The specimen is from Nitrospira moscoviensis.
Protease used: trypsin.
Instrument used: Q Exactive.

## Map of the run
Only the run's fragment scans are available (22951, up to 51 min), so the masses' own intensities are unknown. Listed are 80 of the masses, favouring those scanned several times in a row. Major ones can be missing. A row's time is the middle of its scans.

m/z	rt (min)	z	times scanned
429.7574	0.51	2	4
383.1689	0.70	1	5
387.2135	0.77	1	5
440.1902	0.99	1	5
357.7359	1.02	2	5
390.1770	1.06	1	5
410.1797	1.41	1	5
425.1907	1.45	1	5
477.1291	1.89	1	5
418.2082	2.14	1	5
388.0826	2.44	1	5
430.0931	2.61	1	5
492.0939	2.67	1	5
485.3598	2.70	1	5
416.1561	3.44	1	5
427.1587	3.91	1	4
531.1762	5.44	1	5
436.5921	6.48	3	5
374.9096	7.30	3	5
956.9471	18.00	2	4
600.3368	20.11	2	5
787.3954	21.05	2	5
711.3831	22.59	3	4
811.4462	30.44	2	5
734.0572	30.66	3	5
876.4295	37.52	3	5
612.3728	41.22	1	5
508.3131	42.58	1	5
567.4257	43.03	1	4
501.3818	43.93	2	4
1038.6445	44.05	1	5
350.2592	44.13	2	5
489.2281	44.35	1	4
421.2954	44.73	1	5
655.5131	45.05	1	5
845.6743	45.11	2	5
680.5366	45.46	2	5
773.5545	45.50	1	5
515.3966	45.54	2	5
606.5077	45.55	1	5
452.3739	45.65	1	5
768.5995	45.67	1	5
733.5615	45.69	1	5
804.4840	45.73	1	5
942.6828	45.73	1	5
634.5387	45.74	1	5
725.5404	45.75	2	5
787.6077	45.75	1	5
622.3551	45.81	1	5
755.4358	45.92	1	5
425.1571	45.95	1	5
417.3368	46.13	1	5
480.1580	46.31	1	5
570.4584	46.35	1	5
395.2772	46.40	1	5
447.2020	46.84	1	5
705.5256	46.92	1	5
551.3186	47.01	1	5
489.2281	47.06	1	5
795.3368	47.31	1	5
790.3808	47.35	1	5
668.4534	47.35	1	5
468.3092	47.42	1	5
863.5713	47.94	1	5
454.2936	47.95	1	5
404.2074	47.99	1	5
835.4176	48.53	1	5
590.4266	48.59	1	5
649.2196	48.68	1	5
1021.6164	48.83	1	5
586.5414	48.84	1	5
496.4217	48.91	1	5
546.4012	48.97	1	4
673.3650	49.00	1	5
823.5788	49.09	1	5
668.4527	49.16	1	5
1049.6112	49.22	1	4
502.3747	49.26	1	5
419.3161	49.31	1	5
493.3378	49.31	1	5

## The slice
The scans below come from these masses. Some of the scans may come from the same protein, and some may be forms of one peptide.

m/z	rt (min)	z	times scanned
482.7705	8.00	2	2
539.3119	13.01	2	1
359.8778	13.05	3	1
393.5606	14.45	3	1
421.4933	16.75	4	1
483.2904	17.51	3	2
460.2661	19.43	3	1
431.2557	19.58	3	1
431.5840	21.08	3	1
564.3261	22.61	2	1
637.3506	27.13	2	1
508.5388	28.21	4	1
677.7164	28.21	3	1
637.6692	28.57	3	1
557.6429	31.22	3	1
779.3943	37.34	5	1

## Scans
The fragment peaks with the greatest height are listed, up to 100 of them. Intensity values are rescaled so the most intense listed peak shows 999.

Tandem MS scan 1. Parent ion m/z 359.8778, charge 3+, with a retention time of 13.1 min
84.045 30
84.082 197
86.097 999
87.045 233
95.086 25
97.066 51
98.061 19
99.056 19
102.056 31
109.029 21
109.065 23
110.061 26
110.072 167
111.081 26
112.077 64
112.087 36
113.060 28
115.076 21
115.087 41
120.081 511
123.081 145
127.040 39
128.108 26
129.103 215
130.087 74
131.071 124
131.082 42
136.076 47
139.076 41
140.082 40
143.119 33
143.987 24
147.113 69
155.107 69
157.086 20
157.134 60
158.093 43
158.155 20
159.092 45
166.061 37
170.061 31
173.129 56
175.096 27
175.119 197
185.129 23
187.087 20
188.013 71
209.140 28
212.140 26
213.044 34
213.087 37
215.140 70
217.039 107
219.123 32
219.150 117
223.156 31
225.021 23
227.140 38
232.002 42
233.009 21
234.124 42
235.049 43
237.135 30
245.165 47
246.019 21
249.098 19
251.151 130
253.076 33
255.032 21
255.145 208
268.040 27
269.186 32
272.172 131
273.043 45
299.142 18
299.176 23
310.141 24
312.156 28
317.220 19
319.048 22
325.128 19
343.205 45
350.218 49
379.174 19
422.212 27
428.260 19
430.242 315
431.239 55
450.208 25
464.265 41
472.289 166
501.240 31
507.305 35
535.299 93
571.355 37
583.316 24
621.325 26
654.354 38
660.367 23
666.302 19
Best match: LHVNALSAPR
Probability correct: 99%
Source protein: Small ribosomal subunit protein bS20 (rpsT, A0A0K2GK23)
Interpreted peaks:
* 86.10 = immonium L/I
* 110.07 = immonium H
* 112.09 = immonium R-NH3
* 158.09 = y1-NH3
* 175.12 = y1
* 223.16 = a2
* 251.15 = b2
* 255.15 = y2-NH3
* 272.17 = y2
* 299.18 = y6-NH3^2+
* 343.21 = y3
* 350.22 = b3
* 430.24 = y4
* 464.27 = b4
* 507.31 = a5
* 535.30 = b5

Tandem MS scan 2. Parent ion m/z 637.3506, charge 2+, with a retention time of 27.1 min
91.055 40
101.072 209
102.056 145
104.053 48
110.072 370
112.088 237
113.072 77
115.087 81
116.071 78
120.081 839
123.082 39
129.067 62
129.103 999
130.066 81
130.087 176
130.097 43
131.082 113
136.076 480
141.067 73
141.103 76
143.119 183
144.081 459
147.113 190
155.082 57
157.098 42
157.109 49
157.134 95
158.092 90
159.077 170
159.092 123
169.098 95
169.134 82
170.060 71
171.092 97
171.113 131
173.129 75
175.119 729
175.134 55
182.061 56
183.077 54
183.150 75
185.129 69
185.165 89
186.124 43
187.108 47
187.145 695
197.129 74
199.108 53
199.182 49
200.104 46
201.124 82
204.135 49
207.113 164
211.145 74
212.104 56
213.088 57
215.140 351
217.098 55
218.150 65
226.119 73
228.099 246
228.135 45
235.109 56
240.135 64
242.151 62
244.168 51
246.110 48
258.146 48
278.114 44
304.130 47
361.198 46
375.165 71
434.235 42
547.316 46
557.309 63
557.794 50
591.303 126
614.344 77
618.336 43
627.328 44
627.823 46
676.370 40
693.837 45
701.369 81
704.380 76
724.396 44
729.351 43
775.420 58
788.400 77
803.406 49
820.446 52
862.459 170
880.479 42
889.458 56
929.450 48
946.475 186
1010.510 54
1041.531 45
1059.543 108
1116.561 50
Best match: TLLGTSSGPVRW
Probability correct: 98%
Source protein: TniQ domain-containing protein (NITMOv2_0117, A0A0K2G7H6)
Interpreted peaks:
* 112.09 = immonium R-NH3
* 159.09 = immonium W
* 187.15 = a2
* 197.13 = b2-H2O
* 215.14 = b2
* 361.20 = y2
* 557.31 = y4
* 614.34 = y5
* 701.37 = y6
* 788.40 = y7
* 889.46 = y8
* 929.45 = y9-NH3
* 946.48 = y9
* 1041.53 = y10-H2O
* 1059.54 = y10

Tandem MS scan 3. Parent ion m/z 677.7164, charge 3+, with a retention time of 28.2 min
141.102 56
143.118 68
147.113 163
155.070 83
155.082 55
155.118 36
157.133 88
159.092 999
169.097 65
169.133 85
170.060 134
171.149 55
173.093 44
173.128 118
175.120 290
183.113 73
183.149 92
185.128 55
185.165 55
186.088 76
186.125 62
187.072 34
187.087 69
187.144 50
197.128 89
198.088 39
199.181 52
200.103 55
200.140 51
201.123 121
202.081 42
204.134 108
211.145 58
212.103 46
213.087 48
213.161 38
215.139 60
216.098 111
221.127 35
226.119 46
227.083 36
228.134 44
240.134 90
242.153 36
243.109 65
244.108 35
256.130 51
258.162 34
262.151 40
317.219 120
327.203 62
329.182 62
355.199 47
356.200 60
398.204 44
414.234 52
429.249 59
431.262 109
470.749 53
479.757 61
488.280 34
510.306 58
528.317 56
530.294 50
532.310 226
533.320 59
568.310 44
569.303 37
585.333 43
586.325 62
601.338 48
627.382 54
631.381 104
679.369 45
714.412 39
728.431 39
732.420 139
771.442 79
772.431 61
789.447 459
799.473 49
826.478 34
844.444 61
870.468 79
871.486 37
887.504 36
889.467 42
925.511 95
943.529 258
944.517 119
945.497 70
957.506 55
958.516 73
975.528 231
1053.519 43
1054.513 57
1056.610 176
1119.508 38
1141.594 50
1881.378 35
Best match: KGDKVVTASGIWGTVTNLGK
Probability correct: 99%
Source protein: Sec translocon accessory complex subunit YajC (yajC, A0A0K2GGF7)
Interpreted peaks:
* 147.11 = y1
* 155.08 = int(TA-H2O)
* 159.09 = immonium W
* 169.10 = b2-NH3
* 173.09 = int(TA)
* 173.13 = int(VT-CO)
* 183.11 = int(VT-H2O)
* 186.13 = b2
* 198.09 = int(TN-H2O)
* 200.14 = int(NL-CO)
* 201.12 = int(VT)
* 204.13 = y2
* 216.10 = int(TN)
* 228.13 = int(NL)
* 244.11 = int(WG)
* 317.22 = y3
* 329.18 = int(TNL)
* 414.23 = y4-NH3
* 429.25 = b4
* 431.26 = y4
* 479.76 = y9-NH3^2+
* 510.31 = b5-H2O
* 528.32 = b5
* 532.31 = y5
* 627.38 = b6
* 631.38 = y6
* 714.41 = y7-H2O
* 728.43 = b7
* 732.42 = y7
* 771.44 = y8-H2O
* 772.43 = y8-NH3
* 789.45 = y8
* 799.47 = b8
* 925.51 = b10-H2O
* 943.53 = b10
* 957.51 = y9-H2O
* 958.52 = y9-NH3
* 975.53 = y9
* 1056.61 = b11

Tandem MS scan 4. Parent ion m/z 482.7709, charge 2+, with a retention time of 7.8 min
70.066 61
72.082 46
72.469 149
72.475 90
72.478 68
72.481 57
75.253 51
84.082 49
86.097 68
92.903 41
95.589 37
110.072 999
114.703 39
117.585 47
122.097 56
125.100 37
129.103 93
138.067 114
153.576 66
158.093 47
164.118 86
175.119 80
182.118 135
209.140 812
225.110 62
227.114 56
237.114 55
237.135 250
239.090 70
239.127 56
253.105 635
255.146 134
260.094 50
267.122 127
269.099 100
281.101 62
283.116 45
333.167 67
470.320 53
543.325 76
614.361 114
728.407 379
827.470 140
Best match: HVNALSAPR
Probability correct: 99%
Source protein: Small ribosomal subunit protein bS20 (rpsT, A0A0K2GK23)
Interpreted peaks:
* 70.07 = immonium P
* 72.08 = immonium V
* 86.10 = immonium L/I
* 110.07 = immonium H
* 158.09 = y1-NH3
* 175.12 = y1
* 209.14 = a2
* 237.14 = b2
* 255.15 = y2-NH3
* 333.17 = b3-H2O
* 543.33 = y5
* 614.36 = y6
* 728.41 = y7
* 827.47 = y8

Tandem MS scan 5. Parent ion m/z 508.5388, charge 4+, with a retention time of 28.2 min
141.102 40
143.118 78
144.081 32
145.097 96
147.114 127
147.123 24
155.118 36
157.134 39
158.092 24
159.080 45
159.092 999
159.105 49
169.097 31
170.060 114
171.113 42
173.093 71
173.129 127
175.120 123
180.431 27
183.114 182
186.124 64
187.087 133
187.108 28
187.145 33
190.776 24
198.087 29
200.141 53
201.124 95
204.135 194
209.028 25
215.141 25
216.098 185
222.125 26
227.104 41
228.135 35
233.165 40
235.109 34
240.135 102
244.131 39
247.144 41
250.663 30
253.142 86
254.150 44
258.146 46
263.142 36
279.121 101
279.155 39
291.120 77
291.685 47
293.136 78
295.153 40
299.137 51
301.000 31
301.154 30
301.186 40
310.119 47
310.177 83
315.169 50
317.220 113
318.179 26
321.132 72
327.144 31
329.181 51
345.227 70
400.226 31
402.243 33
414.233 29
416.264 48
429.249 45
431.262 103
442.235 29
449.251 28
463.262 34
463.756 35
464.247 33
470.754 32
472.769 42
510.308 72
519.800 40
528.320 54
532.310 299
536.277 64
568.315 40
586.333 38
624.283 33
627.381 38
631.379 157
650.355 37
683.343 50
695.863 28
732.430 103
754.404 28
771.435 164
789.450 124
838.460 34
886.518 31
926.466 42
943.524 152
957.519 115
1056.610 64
Same neutral mass as scan 3, in a different charge state and at about the same time. Shared peaks include that scan's y1, y2, y3, y4, y5, y6, y7 and y8.
Best match: KGDKVVTASGIWGTVTNLGK
Probability correct: 99%
Source protein: Sec translocon accessory complex subunit YajC (yajC, A0A0K2GGF7)
Interpreted peaks:
* 143.12 = int(GI-CO)
* 145.10 = int(TA-CO)
* 147.11 = y1
* 159.09 = immonium W
* 169.10 = b2-NH3
* 171.11 = int(GI)
* 173.09 = int(TA)
* 173.13 = int(VT-CO)
* 183.11 = int(VT-H2O)
* 186.12 = b2
* 187.11 = y2-NH3
* 198.09 = int(TN-H2O)
* 200.14 = int(NL-CO)
* 201.12 = int(VT)
* 204.14 = y2
* 216.10 = int(TN)
* 228.14 = int(NL)
* 244.13 = int(DK)
* 258.15 = y5-NH3^2+
* 301.15 = b3
* 315.17 = int(VTN)
* 317.22 = y3
* 329.18 = int(TNL)
* 414.23 = y4-NH3
* 429.25 = b4
* 431.26 = y4
* 463.26 = b10-H2O^2+
* 463.76 = b10-NH3^2+
* 510.31 = b5-H2O
* 519.80 = b11-H2O^2+
* 528.32 = b5
* 532.31 = y5
* 627.38 = b6
* 631.38 = y6
* 650.36 = b13^2+
* 732.43 = y7
* 771.44 = y8-H2O
* 789.45 = y8
* 943.52 = b10
* 957.52 = y9-H2O
* 1056.61 = b11

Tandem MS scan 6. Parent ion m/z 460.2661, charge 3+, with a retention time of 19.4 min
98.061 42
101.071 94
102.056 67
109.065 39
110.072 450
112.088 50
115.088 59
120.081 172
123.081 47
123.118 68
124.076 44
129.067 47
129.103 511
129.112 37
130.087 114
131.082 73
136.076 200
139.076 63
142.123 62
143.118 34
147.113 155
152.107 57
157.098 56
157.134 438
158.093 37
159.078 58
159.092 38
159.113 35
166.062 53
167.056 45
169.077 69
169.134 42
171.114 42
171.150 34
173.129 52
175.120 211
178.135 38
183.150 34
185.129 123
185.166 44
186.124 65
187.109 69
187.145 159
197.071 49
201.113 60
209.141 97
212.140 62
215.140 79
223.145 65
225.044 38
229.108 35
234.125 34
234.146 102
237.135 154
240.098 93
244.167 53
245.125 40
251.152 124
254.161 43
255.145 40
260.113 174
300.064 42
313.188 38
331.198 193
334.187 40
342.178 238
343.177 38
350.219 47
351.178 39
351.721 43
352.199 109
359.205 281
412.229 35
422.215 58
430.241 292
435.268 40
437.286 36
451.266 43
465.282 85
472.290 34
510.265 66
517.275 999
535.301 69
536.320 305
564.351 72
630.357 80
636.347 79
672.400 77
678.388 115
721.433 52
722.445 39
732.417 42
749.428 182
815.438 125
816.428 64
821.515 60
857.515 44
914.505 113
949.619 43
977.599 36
Best match: LTLHVNALSAPRS
Probability correct: 98%
Source protein: Small ribosomal subunit protein bS20 (rpsT, A0A0K2GK23)
Interpreted peaks:
* 110.07 = immonium H
* 112.09 = immonium R-NH3
* 129.11 = immonium R
* 187.15 = a2
* 215.14 = b2
* 245.13 = y2-NH3
* 334.19 = int(TLH-H2O)
* 342.18 = y3-NH3
* 350.22 = int(LHV)
* 351.18 = int(HVN)
* 352.20 = int(TLH)
* 359.21 = y3
* 412.23 = y4-H2O
* 422.22 = int(HVNA)
* 430.24 = y4
* 437.29 = a4
* 451.27 = int(TLHV)
* 465.28 = b4
* 517.28 = y5
* 564.35 = b5
* 630.36 = y6
* 678.39 = b6
* 721.43 = a7
* 749.43 = b7
* 815.44 = y8
* 914.51 = y9

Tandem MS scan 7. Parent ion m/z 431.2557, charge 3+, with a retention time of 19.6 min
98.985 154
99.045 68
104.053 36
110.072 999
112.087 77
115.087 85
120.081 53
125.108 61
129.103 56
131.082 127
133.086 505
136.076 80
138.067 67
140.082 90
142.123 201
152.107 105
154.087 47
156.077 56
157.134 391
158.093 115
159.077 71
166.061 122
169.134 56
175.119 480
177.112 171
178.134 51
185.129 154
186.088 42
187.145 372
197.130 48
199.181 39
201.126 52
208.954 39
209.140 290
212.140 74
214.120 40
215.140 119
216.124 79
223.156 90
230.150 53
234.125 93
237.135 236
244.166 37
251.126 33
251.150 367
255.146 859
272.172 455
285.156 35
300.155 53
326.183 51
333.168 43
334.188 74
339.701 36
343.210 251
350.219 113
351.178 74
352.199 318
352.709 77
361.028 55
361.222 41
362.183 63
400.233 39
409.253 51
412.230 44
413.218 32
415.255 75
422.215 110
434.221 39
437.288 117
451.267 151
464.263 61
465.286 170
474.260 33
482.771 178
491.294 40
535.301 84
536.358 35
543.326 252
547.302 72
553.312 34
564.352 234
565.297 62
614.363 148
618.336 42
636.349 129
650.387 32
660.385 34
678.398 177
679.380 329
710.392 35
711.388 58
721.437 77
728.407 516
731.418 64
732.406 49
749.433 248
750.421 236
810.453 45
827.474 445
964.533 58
Relative to scan 6, the neutral mass is about 87.03 Da lighter. Recurring here: that scan's b2, b4, b5, b6 and b7. Shifted by that mass: scan 6's y3 to 272.17 (y2 here), y4 to 343.21 (y3 here), y6 to 543.33 (y5 here), y8 to 728.41 (y7 here), y9 to 827.47 (y8 here).
Best match: LTLHVNALSAPR
Probability correct: 99%
Source protein: Small ribosomal subunit protein bS20 (rpsT, A0A0K2GK23)
Interpreted peaks:
* 110.07 = immonium H
* 112.09 = immonium R-NH3
* 131.08 = int(SA-CO)
* 157.13 = int(AL-CO)
* 158.09 = y1-NH3
* 159.08 = int(SA)
* 175.12 = y1
* 185.13 = int(AL)
* 186.09 = int(NA)
* 187.15 = a2
* 197.13 = b2-H2O
* 201.13 = int(LS)
* 209.14 = int(HV-CO)
* 214.12 = int(VN)
* 215.14 = b2
* 223.16 = int(LH-CO)
* 237.14 = int(HV)
* 251.15 = int(LH)
* 255.15 = y2-NH3
* 272.17 = y2
* 285.16 = int(VNA)
* 326.18 = y3-NH3
* 334.19 = int(TLH-H2O)
* 339.70 = b6^2+
* 343.21 = y3
* 350.22 = int(LHV)
* 351.18 = int(HVN)
* 352.20 = int(TLH)
* 412.23 = y4-H2O
* 413.22 = y4-NH3
* 422.22 = int(HVNA)
* 437.29 = a4
* 451.27 = int(TLHV)
* 464.26 = int(LHVN)
* 465.29 = b4
* 474.26 = y9-NH3^2+
* 482.77 = y9^2+
* 536.36 = a5
* 543.33 = y5
* 564.35 = b5
* 614.36 = y6
* 660.39 = b6-H2O
* 678.40 = b6
* 710.39 = y7-H2O
* 721.44 = a7
* 728.41 = y7
* 731.42 = b7-H2O
* 732.41 = b7-NH3
* 749.43 = b7
* 810.45 = y8-NH3
* 827.47 = y8
* 964.53 = y9

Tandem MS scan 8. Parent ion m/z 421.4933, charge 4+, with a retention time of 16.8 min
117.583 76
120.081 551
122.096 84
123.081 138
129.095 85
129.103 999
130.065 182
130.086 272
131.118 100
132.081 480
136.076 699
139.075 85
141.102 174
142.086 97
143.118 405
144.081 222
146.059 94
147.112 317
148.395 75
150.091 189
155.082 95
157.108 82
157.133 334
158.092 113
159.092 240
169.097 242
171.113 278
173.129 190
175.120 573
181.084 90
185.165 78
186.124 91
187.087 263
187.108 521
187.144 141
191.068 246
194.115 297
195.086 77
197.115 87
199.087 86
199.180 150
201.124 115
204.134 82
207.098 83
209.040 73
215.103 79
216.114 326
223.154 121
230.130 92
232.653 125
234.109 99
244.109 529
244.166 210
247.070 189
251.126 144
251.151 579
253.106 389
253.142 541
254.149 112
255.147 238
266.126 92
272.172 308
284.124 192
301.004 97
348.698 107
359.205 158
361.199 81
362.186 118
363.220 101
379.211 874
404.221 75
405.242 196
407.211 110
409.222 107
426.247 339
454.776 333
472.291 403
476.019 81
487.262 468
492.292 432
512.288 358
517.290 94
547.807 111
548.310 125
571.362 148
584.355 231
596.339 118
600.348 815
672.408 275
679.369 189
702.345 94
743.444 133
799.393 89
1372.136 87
Best match: LHQIPADVLNRPGPR
Probability correct: 99%
Source protein: Putative Vitamin B12 import system, periplasmic binding protein BtuF (NITMOv2_1827, A0A0K2GCB6)
Interpreted peaks:
* 157.11 = y1-H2O
* 158.09 = y1-NH3
* 175.12 = y1
* 223.15 = a2
* 251.15 = b2
* 255.15 = y2-NH3
* 272.17 = y2
* 284.12 = int(PAD)
* 348.70 = y6^2+
* 361.20 = b3-H2O
* 362.19 = b3-NH3
* 379.21 = b3
* 405.24 = y7^2+
* 409.22 = y4-NH3
* 426.25 = y4
* 454.78 = y8^2+
* 492.29 = b4
* 512.29 = y9^2+
* 547.81 = y10^2+
* 548.31 = y10^2+ 13C
* 596.34 = y11^2+
* 679.37 = y6-NH3

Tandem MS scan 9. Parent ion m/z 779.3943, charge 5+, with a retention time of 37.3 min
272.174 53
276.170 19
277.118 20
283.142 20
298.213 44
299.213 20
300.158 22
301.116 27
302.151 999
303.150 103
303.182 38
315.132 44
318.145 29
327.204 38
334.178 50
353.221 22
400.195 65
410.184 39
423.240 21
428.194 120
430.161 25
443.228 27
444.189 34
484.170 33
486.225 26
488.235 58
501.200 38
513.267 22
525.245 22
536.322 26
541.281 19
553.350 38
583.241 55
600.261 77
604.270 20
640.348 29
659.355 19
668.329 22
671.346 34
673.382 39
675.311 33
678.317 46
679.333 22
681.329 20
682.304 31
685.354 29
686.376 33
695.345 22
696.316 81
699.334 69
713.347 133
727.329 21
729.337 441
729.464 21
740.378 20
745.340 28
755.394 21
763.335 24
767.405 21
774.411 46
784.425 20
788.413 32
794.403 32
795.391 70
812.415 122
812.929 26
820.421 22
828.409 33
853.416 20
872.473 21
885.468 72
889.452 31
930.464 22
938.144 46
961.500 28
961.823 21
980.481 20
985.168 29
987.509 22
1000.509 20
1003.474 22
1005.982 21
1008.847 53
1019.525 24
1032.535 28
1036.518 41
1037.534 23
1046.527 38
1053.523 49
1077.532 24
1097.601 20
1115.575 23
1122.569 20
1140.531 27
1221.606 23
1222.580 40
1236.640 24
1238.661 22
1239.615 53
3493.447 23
Best match: VAWLSFKEIGVMPEHPGPPPENNQGFFPDHLFTR isolated at M+2
Probability correct: 85%
Next best: other (15%)
Source protein: TniQ domain-containing protein (NITMOv2_0117, A0A0K2G7H6)
Interpreted peaks:
* 276.17 = y2
* 423.24 = y3
* 443.23 = y7^2+
* 536.32 = y4
* 659.36 = b18^3+
* 673.38 = y5
* 686.38 = b6-H2O
* 788.41 = y6
* 885.47 = y7
* 1032.54 = y8
* 1236.64 = y10
* 1239.62 = b33^3+

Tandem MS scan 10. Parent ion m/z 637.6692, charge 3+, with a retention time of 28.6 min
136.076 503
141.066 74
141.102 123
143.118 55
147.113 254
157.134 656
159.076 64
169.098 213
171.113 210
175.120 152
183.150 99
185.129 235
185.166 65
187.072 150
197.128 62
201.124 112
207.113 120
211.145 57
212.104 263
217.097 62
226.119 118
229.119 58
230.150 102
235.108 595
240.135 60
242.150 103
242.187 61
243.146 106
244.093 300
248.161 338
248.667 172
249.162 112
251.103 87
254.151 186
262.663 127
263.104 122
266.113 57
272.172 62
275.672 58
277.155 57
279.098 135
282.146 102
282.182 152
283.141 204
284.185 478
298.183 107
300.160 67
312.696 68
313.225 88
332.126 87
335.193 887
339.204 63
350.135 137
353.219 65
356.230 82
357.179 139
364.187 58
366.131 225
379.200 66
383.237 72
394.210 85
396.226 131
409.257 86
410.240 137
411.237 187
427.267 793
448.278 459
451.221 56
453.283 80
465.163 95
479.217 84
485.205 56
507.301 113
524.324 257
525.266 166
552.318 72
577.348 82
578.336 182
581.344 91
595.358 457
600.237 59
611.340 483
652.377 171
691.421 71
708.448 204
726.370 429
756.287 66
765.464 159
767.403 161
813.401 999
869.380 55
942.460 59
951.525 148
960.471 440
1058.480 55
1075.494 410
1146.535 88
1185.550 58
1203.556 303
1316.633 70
Best match: ALKNPALGADFSDYLSTK
Probability correct: 99%
Source protein: UTP--glucose-1-phosphate uridylyltransferase (galU, A0A0K2GG59)
Interpreted peaks:
* 136.08 = immonium Y
* 141.10 = int(PA-CO)
* 143.12 = int(LG-CO)
* 147.11 = y1
* 157.13 = a2
* 159.08 = int(AD-CO)
* 169.10 = int(PA)
* 171.11 = int(LG)
* 185.13 = b2
* 187.07 = int(AD)
* 201.12 = int(LS)
* 207.11 = int(FS-CO)
* 212.10 = int(NP)
* 217.10 = int(FS-H2O)
* 230.15 = y2-H2O
* 235.11 = int(FS)
* 242.15 = int(ALG)
* 242.19 = int(LK)
* 243.15 = int(KN)
* 244.09 = int(GAD)
* 248.16 = y2
* 249.16 = int(YL-CO)
* 251.10 = int(DY-CO)
* 254.15 = b5-NH3^2+
* 262.66 = b5^2+
* 263.10 = int(DF)
* 277.16 = int(YL)
* 279.10 = int(DY)
* 282.18 = int(PAL)
* 283.14 = int(NPA)
* 298.18 = b6^2+
* 313.23 = b3
* 332.13 = int(DFS-H2O)
* 335.19 = y3
* 339.20 = int(PALG)
* 350.14 = int(DFS)
* 356.23 = int(LKN)
* 357.18 = int(LGAD)
* 364.19 = int(YLS)
* 366.13 = int(SDY)
* 383.24 = b8^2+
* 396.23 = int(NPAL)
* 409.26 = b4-H2O
* 410.24 = b4-NH3
* 411.24 = int(KNPA)
* 427.27 = b4
* 448.28 = y4
* 453.28 = int(LKNP)
* 465.16 = int(DFSD)
* 479.22 = int(SDYL)
* 524.32 = b5
* 525.27 = int(PALGAD)
* 577.35 = b6-H2O
* 578.34 = b6-NH3
* 595.36 = b6
* 611.34 = y5
* 691.42 = b7-NH3
* 708.45 = b7
* 726.37 = y6
* 765.46 = b8
* 813.40 = y7
* 942.46 = y8-H2O
* 951.53 = b10
* 960.47 = y8
* 1058.48 = y9-NH3
* 1075.49 = y9
* 1146.54 = y10
* 1185.55 = y11-H2O
* 1203.56 = y11
* 1316.63 = y12

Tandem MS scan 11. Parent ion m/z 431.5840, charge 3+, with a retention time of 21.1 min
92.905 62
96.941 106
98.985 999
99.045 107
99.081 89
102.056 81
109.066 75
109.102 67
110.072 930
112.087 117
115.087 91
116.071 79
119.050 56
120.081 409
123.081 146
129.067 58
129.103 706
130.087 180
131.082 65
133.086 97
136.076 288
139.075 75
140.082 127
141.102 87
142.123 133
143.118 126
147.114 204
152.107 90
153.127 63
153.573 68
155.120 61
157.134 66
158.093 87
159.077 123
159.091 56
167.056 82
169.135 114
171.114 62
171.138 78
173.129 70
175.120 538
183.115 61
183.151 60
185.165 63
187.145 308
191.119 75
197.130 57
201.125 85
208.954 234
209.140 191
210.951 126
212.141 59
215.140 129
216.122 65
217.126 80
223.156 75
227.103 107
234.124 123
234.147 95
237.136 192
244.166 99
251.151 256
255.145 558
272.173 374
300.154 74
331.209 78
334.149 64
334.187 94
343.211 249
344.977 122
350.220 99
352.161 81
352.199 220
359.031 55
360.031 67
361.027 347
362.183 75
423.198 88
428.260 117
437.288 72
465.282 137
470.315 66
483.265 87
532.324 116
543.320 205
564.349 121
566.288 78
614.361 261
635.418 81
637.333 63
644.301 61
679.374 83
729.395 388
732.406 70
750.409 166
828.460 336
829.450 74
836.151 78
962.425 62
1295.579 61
Compared with scan 7, this peptide measures about 0.98 Da heavier. Shared peaks include that scan's b2, b4, b5, y1, y2, y3, y5 and y6. Moved by the same mass, divided by the ion's charge: scan 7's b6 to 679.37, b7 to 750.41, y7 to 729.40, y8 to 828.46, y9^2+ to 483.27.
Best match: LTLHVN(deam)ALSAPR
Probability correct: 99%
Source protein: Small ribosomal subunit protein bS20 (rpsT, A0A0K2GK23)
Interpreted peaks:
* 110.07 = immonium H
* 112.09 = immonium R-NH3
* 158.09 = y1-NH3
* 175.12 = y1
* 187.15 = a2
* 197.13 = b2-H2O
* 215.14 = b2
* 255.15 = y2-NH3
* 272.17 = y2
* 300.15 = int(N(deam)AL)
* 334.19 = int(TLH-H2O)
* 343.21 = y3
* 350.22 = int(LHV)
* 352.16 = int(HVN(deam))
* 352.20 = int(TLH)
* 423.20 = int(HVN(deam)A)
* 437.29 = a4
* 465.28 = b4
* 483.27 = y9^2+
* 543.32 = y5
* 564.35 = b5
* 614.36 = y6
* 679.37 = b6
* 729.40 = y7
* 732.41 = b7-H2O
* 750.41 = b7
* 828.46 = y8

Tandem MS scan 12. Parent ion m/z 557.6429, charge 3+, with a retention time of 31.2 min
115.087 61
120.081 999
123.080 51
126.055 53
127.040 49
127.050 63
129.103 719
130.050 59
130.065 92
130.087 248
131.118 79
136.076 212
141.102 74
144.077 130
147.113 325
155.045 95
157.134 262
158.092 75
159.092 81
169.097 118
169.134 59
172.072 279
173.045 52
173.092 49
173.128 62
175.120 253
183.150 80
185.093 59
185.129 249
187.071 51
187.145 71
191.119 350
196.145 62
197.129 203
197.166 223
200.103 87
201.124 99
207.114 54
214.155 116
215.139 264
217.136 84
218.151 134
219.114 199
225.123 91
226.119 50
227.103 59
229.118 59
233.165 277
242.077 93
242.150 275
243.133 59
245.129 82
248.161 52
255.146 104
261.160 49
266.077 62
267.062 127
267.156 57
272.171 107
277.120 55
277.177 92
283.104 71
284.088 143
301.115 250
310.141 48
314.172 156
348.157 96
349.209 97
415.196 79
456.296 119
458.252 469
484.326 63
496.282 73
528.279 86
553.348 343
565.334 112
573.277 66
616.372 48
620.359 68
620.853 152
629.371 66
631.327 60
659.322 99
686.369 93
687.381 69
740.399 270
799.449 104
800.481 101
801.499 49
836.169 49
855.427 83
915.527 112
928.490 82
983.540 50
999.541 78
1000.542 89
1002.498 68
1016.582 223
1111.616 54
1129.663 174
Best match: NGEIQLTDALRELAK
Probability correct: 99%
Source protein: UTP--glucose-1-phosphate uridylyltransferase (galU, A0A0K2GG59)
Interpreted peaks:
* 129.10 = y1-H2O
* 130.09 = y1-NH3
* 144.08 = a2
* 147.11 = y1
* 155.05 = b2-NH3
* 172.07 = b2
* 201.12 = y2-NH3
* 218.15 = y2
* 283.10 = b3-H2O
* 284.09 = b3-NH3
* 301.12 = b3
* 314.17 = int(ELA)
* 565.33 = y10^2+
* 620.36 = y11-H2O^2+
* 620.85 = y11-NH3^2+
* 915.53 = y8
* 999.54 = y9-NH3
* 1000.54 = y9-NH3 13C
* 1016.58 = y9
* 1129.66 = y10

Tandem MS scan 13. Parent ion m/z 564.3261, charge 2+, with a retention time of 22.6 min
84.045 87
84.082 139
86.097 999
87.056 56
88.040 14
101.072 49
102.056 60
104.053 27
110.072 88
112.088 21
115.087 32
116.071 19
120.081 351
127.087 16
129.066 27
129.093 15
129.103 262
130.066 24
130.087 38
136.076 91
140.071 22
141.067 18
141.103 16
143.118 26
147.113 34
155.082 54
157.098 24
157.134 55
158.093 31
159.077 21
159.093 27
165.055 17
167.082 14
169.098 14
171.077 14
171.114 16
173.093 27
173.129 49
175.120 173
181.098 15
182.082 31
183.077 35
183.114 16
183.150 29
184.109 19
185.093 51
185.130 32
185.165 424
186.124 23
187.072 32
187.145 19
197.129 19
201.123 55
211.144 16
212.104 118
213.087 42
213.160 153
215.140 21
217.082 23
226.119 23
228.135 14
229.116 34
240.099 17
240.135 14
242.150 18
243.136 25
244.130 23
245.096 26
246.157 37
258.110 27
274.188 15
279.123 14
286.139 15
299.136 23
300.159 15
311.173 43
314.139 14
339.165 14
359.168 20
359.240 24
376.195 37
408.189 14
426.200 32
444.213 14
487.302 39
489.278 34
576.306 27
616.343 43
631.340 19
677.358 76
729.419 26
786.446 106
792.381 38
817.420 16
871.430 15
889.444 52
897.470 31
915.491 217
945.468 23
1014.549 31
Best match: IVEGLEQLAR
Probability correct: 99%
Source protein: Putative Vitamin B12 import system, periplasmic binding protein BtuF (NITMOv2_1827, A0A0K2GCB6)
Interpreted peaks:
* 84.05 = immonium E-H2O
* 86.10 = immonium L/I
* 101.07 = immonium Q
* 102.06 = immonium E
* 112.09 = immonium R-NH3
* 143.12 = int(GL-CO)
* 157.13 = int(LA-CO)
* 158.09 = y1-NH3
* 159.08 = int(EG-CO)
* 171.11 = int(GL)
* 175.12 = y1
* 185.13 = int(LA)
* 185.17 = a2
* 187.07 = int(EG)
* 213.16 = b2
* 215.14 = int(LE-CO)
* 242.15 = int(QL)
* 243.14 = int(LE)
* 246.16 = y2
* 286.14 = int(VEG)
* 300.16 = y5-NH3^2+
* 359.24 = y3
* 487.30 = y4
* 616.34 = y5
* 729.42 = y6
* 786.45 = y7
* 897.47 = y8-H2O
* 915.49 = y8
* 1014.55 = y9
Probably co-isolated: EAGVSPNFPDTSLSNR (3+), giving b3 258.11, y3 376.20, b5 444.21, y4 489.28, y6 677.36, y7 792.38, y8 889.44

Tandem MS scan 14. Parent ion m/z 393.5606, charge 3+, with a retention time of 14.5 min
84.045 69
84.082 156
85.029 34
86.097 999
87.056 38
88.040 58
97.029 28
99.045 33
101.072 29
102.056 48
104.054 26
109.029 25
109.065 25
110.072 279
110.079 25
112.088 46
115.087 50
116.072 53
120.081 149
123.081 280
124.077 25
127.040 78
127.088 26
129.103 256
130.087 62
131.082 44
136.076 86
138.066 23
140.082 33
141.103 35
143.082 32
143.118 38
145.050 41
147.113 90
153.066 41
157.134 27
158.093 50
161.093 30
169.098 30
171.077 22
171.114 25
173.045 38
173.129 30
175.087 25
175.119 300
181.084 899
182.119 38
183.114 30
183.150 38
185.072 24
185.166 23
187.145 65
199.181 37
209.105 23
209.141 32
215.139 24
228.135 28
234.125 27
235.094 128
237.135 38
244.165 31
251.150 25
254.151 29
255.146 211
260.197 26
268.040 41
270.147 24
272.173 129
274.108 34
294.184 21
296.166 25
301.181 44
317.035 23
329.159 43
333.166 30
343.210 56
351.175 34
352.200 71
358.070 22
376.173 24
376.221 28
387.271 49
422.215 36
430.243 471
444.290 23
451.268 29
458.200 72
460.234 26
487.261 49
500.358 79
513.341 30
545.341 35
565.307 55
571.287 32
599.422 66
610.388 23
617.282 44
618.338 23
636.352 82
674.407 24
Relative to scan 1, this peptide measures about 101.05 Da heavier. The peaks in common include that scan's y1, y2, y3 and y4. Shifted by that mass: that scan's b2 to 352.20 (b3 here), b3 to 451.27 (b4 here), b4 to 565.31 (b5 here), b5 to 636.35 (b6 here).
Best match: TLHVNALSAPR
Probability correct: 99%
Source protein: Small ribosomal subunit protein bS20 (rpsT, A0A0K2GK23)
Interpreted peaks:
* 86.10 = immonium L/I
* 87.06 = immonium N
* 110.07 = immonium H
* 112.09 = immonium R-NH3
* 158.09 = y1-NH3
* 175.12 = y1
* 187.15 = a2
* 215.14 = b2
* 255.15 = y2-NH3
* 272.17 = y2
* 343.21 = y3
* 352.20 = b3
* 422.22 = int(HVNA)
* 430.24 = y4
* 451.27 = b4
* 565.31 = b5
* 618.34 = b6-H2O
* 636.35 = b6

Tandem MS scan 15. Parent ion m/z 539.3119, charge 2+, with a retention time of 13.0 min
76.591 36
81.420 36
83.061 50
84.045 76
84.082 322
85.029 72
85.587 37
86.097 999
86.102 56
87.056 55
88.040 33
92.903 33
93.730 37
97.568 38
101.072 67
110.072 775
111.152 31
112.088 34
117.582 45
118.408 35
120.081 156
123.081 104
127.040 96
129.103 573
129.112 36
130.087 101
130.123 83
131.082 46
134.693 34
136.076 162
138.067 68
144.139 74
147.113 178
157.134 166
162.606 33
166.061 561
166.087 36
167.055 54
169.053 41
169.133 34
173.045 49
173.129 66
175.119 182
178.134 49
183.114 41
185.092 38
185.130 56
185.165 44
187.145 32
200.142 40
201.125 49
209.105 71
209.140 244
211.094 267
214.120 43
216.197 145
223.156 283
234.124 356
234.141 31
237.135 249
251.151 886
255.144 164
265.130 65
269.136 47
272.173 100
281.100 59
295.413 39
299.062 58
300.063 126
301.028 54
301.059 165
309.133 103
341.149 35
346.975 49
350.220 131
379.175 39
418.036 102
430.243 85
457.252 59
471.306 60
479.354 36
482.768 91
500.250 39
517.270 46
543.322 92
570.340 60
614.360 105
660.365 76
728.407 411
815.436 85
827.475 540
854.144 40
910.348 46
Same neutral mass as scan 1, at another charge and at about the same time. Recurring here: that scan's b2, b3, y1, y2 and y4.
Best match: LHVNALSAPR
Probability correct: 99%
Source protein: Small ribosomal subunit protein bS20 (rpsT, A0A0K2GK23)
Interpreted peaks:
* 86.10 = immonium L/I
* 87.06 = immonium N
* 110.07 = immonium H
* 112.09 = immonium R-NH3
* 157.13 = int(AL-CO)
* 173.13 = int(LS-CO)
* 175.12 = y1
* 183.11 = int(LS-H2O)
* 185.13 = int(AL)
* 201.13 = int(LS)
* 209.14 = int(HV-CO)
* 214.12 = int(VN)
* 223.16 = a2
* 237.14 = int(HV)
* 251.15 = b2
* 255.14 = y2-NH3
* 272.17 = y2
* 350.22 = b3
* 430.24 = y4
* 482.77 = y9^2+
* 543.32 = y5
* 614.36 = y6
* 728.41 = y7
* 827.48 = y8

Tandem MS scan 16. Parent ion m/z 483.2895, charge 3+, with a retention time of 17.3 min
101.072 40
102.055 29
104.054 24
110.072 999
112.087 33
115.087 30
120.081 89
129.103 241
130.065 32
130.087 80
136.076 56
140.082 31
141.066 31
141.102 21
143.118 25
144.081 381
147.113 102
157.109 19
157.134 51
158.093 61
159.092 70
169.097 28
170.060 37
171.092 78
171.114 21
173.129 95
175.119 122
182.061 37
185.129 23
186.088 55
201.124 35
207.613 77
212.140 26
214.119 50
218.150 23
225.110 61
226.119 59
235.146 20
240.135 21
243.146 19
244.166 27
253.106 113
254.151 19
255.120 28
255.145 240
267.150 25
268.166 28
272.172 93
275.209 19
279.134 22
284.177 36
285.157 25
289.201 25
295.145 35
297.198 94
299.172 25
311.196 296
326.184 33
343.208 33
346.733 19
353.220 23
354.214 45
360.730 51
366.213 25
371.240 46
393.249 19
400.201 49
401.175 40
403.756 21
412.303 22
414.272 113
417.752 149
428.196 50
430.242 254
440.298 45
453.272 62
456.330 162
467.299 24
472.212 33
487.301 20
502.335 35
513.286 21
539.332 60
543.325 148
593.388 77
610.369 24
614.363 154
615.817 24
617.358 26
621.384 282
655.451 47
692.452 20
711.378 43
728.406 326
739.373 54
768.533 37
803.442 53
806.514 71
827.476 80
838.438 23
Against scan 7, this peptide measures about 156.10 Da heavier. Shared peaks include that scan's y1, y2, y3, y5, y6, y7 and y8. Moved by the same mass, divided by the ion's charge: scan 7's b2 to 371.24 (b3 here), b4 to 621.38 (b5 here), b6^2+ to 417.75 (b7^2+ here).
Best match: RLTLHVNALSAPR
Probability correct: 99%
Source protein: Small ribosomal subunit protein bS20 (rpsT, A0A0K2GK23)
Interpreted peaks:
* 110.07 = immonium H
* 112.09 = immonium R-NH3
* 141.10 = int(AP-CO)
* 157.11 = y1-H2O
* 157.13 = int(AL-CO)
* 158.09 = y1-NH3
* 169.10 = int(AP)
* 173.13 = int(LS-CO)
* 175.12 = y1
* 185.13 = int(AL)
* 186.09 = int(NA)
* 201.12 = int(LS)
* 214.12 = int(VN)
* 255.15 = y2-NH3
* 272.17 = y2
* 285.16 = int(VNA)
* 299.17 = y6-NH3^2+
* 311.20 = b5^2+
* 326.18 = y3-NH3
* 343.21 = y3
* 354.21 = b3-NH3
* 360.73 = b6^2+
* 371.24 = b3
* 417.75 = b7^2+
* 430.24 = y4
* 453.27 = b8^2+
* 467.30 = b4-NH3
* 543.33 = y5
* 593.39 = a5
* 614.36 = y6
* 621.38 = b5
* 711.38 = y7-NH3
* 728.41 = y7
* 827.48 = y8

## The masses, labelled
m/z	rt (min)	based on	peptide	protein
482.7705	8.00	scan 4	HVNALSAPR	rpsT
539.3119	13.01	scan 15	LHVNALSAPR	rpsT
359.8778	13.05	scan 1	LHVNALSAPR	rpsT
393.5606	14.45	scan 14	TLHVNALSAPR	rpsT
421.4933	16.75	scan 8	LHQIPADVLNRPGPR	Putative Vitamin B12 import system, periplasmic binding protein BtuF (A0A0K2GCB6)
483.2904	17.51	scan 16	RLTLHVNALSAPR	rpsT
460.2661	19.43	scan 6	LTLHVNALSAPRS	rpsT
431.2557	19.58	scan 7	LTLHVNALSAPR	rpsT
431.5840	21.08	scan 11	LTLHVN(deam)ALSAPR	rpsT
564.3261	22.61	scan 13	IVEGLEQLAR	Putative Vitamin B12 import system, periplasmic binding protein BtuF (A0A0K2GCB6)
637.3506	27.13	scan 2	TLLGTSSGPVRW	TniQ domain-containing protein (A0A0K2G7H6)
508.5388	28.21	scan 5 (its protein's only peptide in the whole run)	KGDKVVTASGIWGTVTNLGK	yajC (rests on one peptide)
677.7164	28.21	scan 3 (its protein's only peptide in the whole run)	KGDKVVTASGIWGTVTNLGK	yajC (rests on one peptide)
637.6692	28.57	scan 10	ALKNPALGADFSDYLSTK	galU
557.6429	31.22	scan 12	NGEIQLTDALRELAK	galU
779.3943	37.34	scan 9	VAWLSFKEIGVMPEHPGPPPENNQGFFPDHLFTR isolated at M+2	TniQ domain-containing protein (A0A0K2G7H6)

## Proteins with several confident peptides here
- Scans 1, 4, 6, 7, 11, 14, 15 and 16: 6 peptides of Small ribosomal subunit protein bS20 (rpsT, A0A0K2GK23). These scans cover residues 79-92 of its 92 residues.
- Scans 2 and 9: 2 peptides of TniQ domain-containing protein (NITMOv2_0117, A0A0K2G7H6). These scans cover residues 40-51 and 291-324 of its 378 residues.
- Scans 8 and 13: 2 peptides of Putative Vitamin B12 import system, periplasmic binding protein BtuF (NITMOv2_1827, A0A0K2GCB6). These scans cover residues 259-283 of its 290 residues.
- Scans 10 and 12: 2 peptides of UTP--glucose-1-phosphate uridylyltransferase (galU, A0A0K2GG59). These scans cover residues 226-240 and 270-287 of its 297 residues.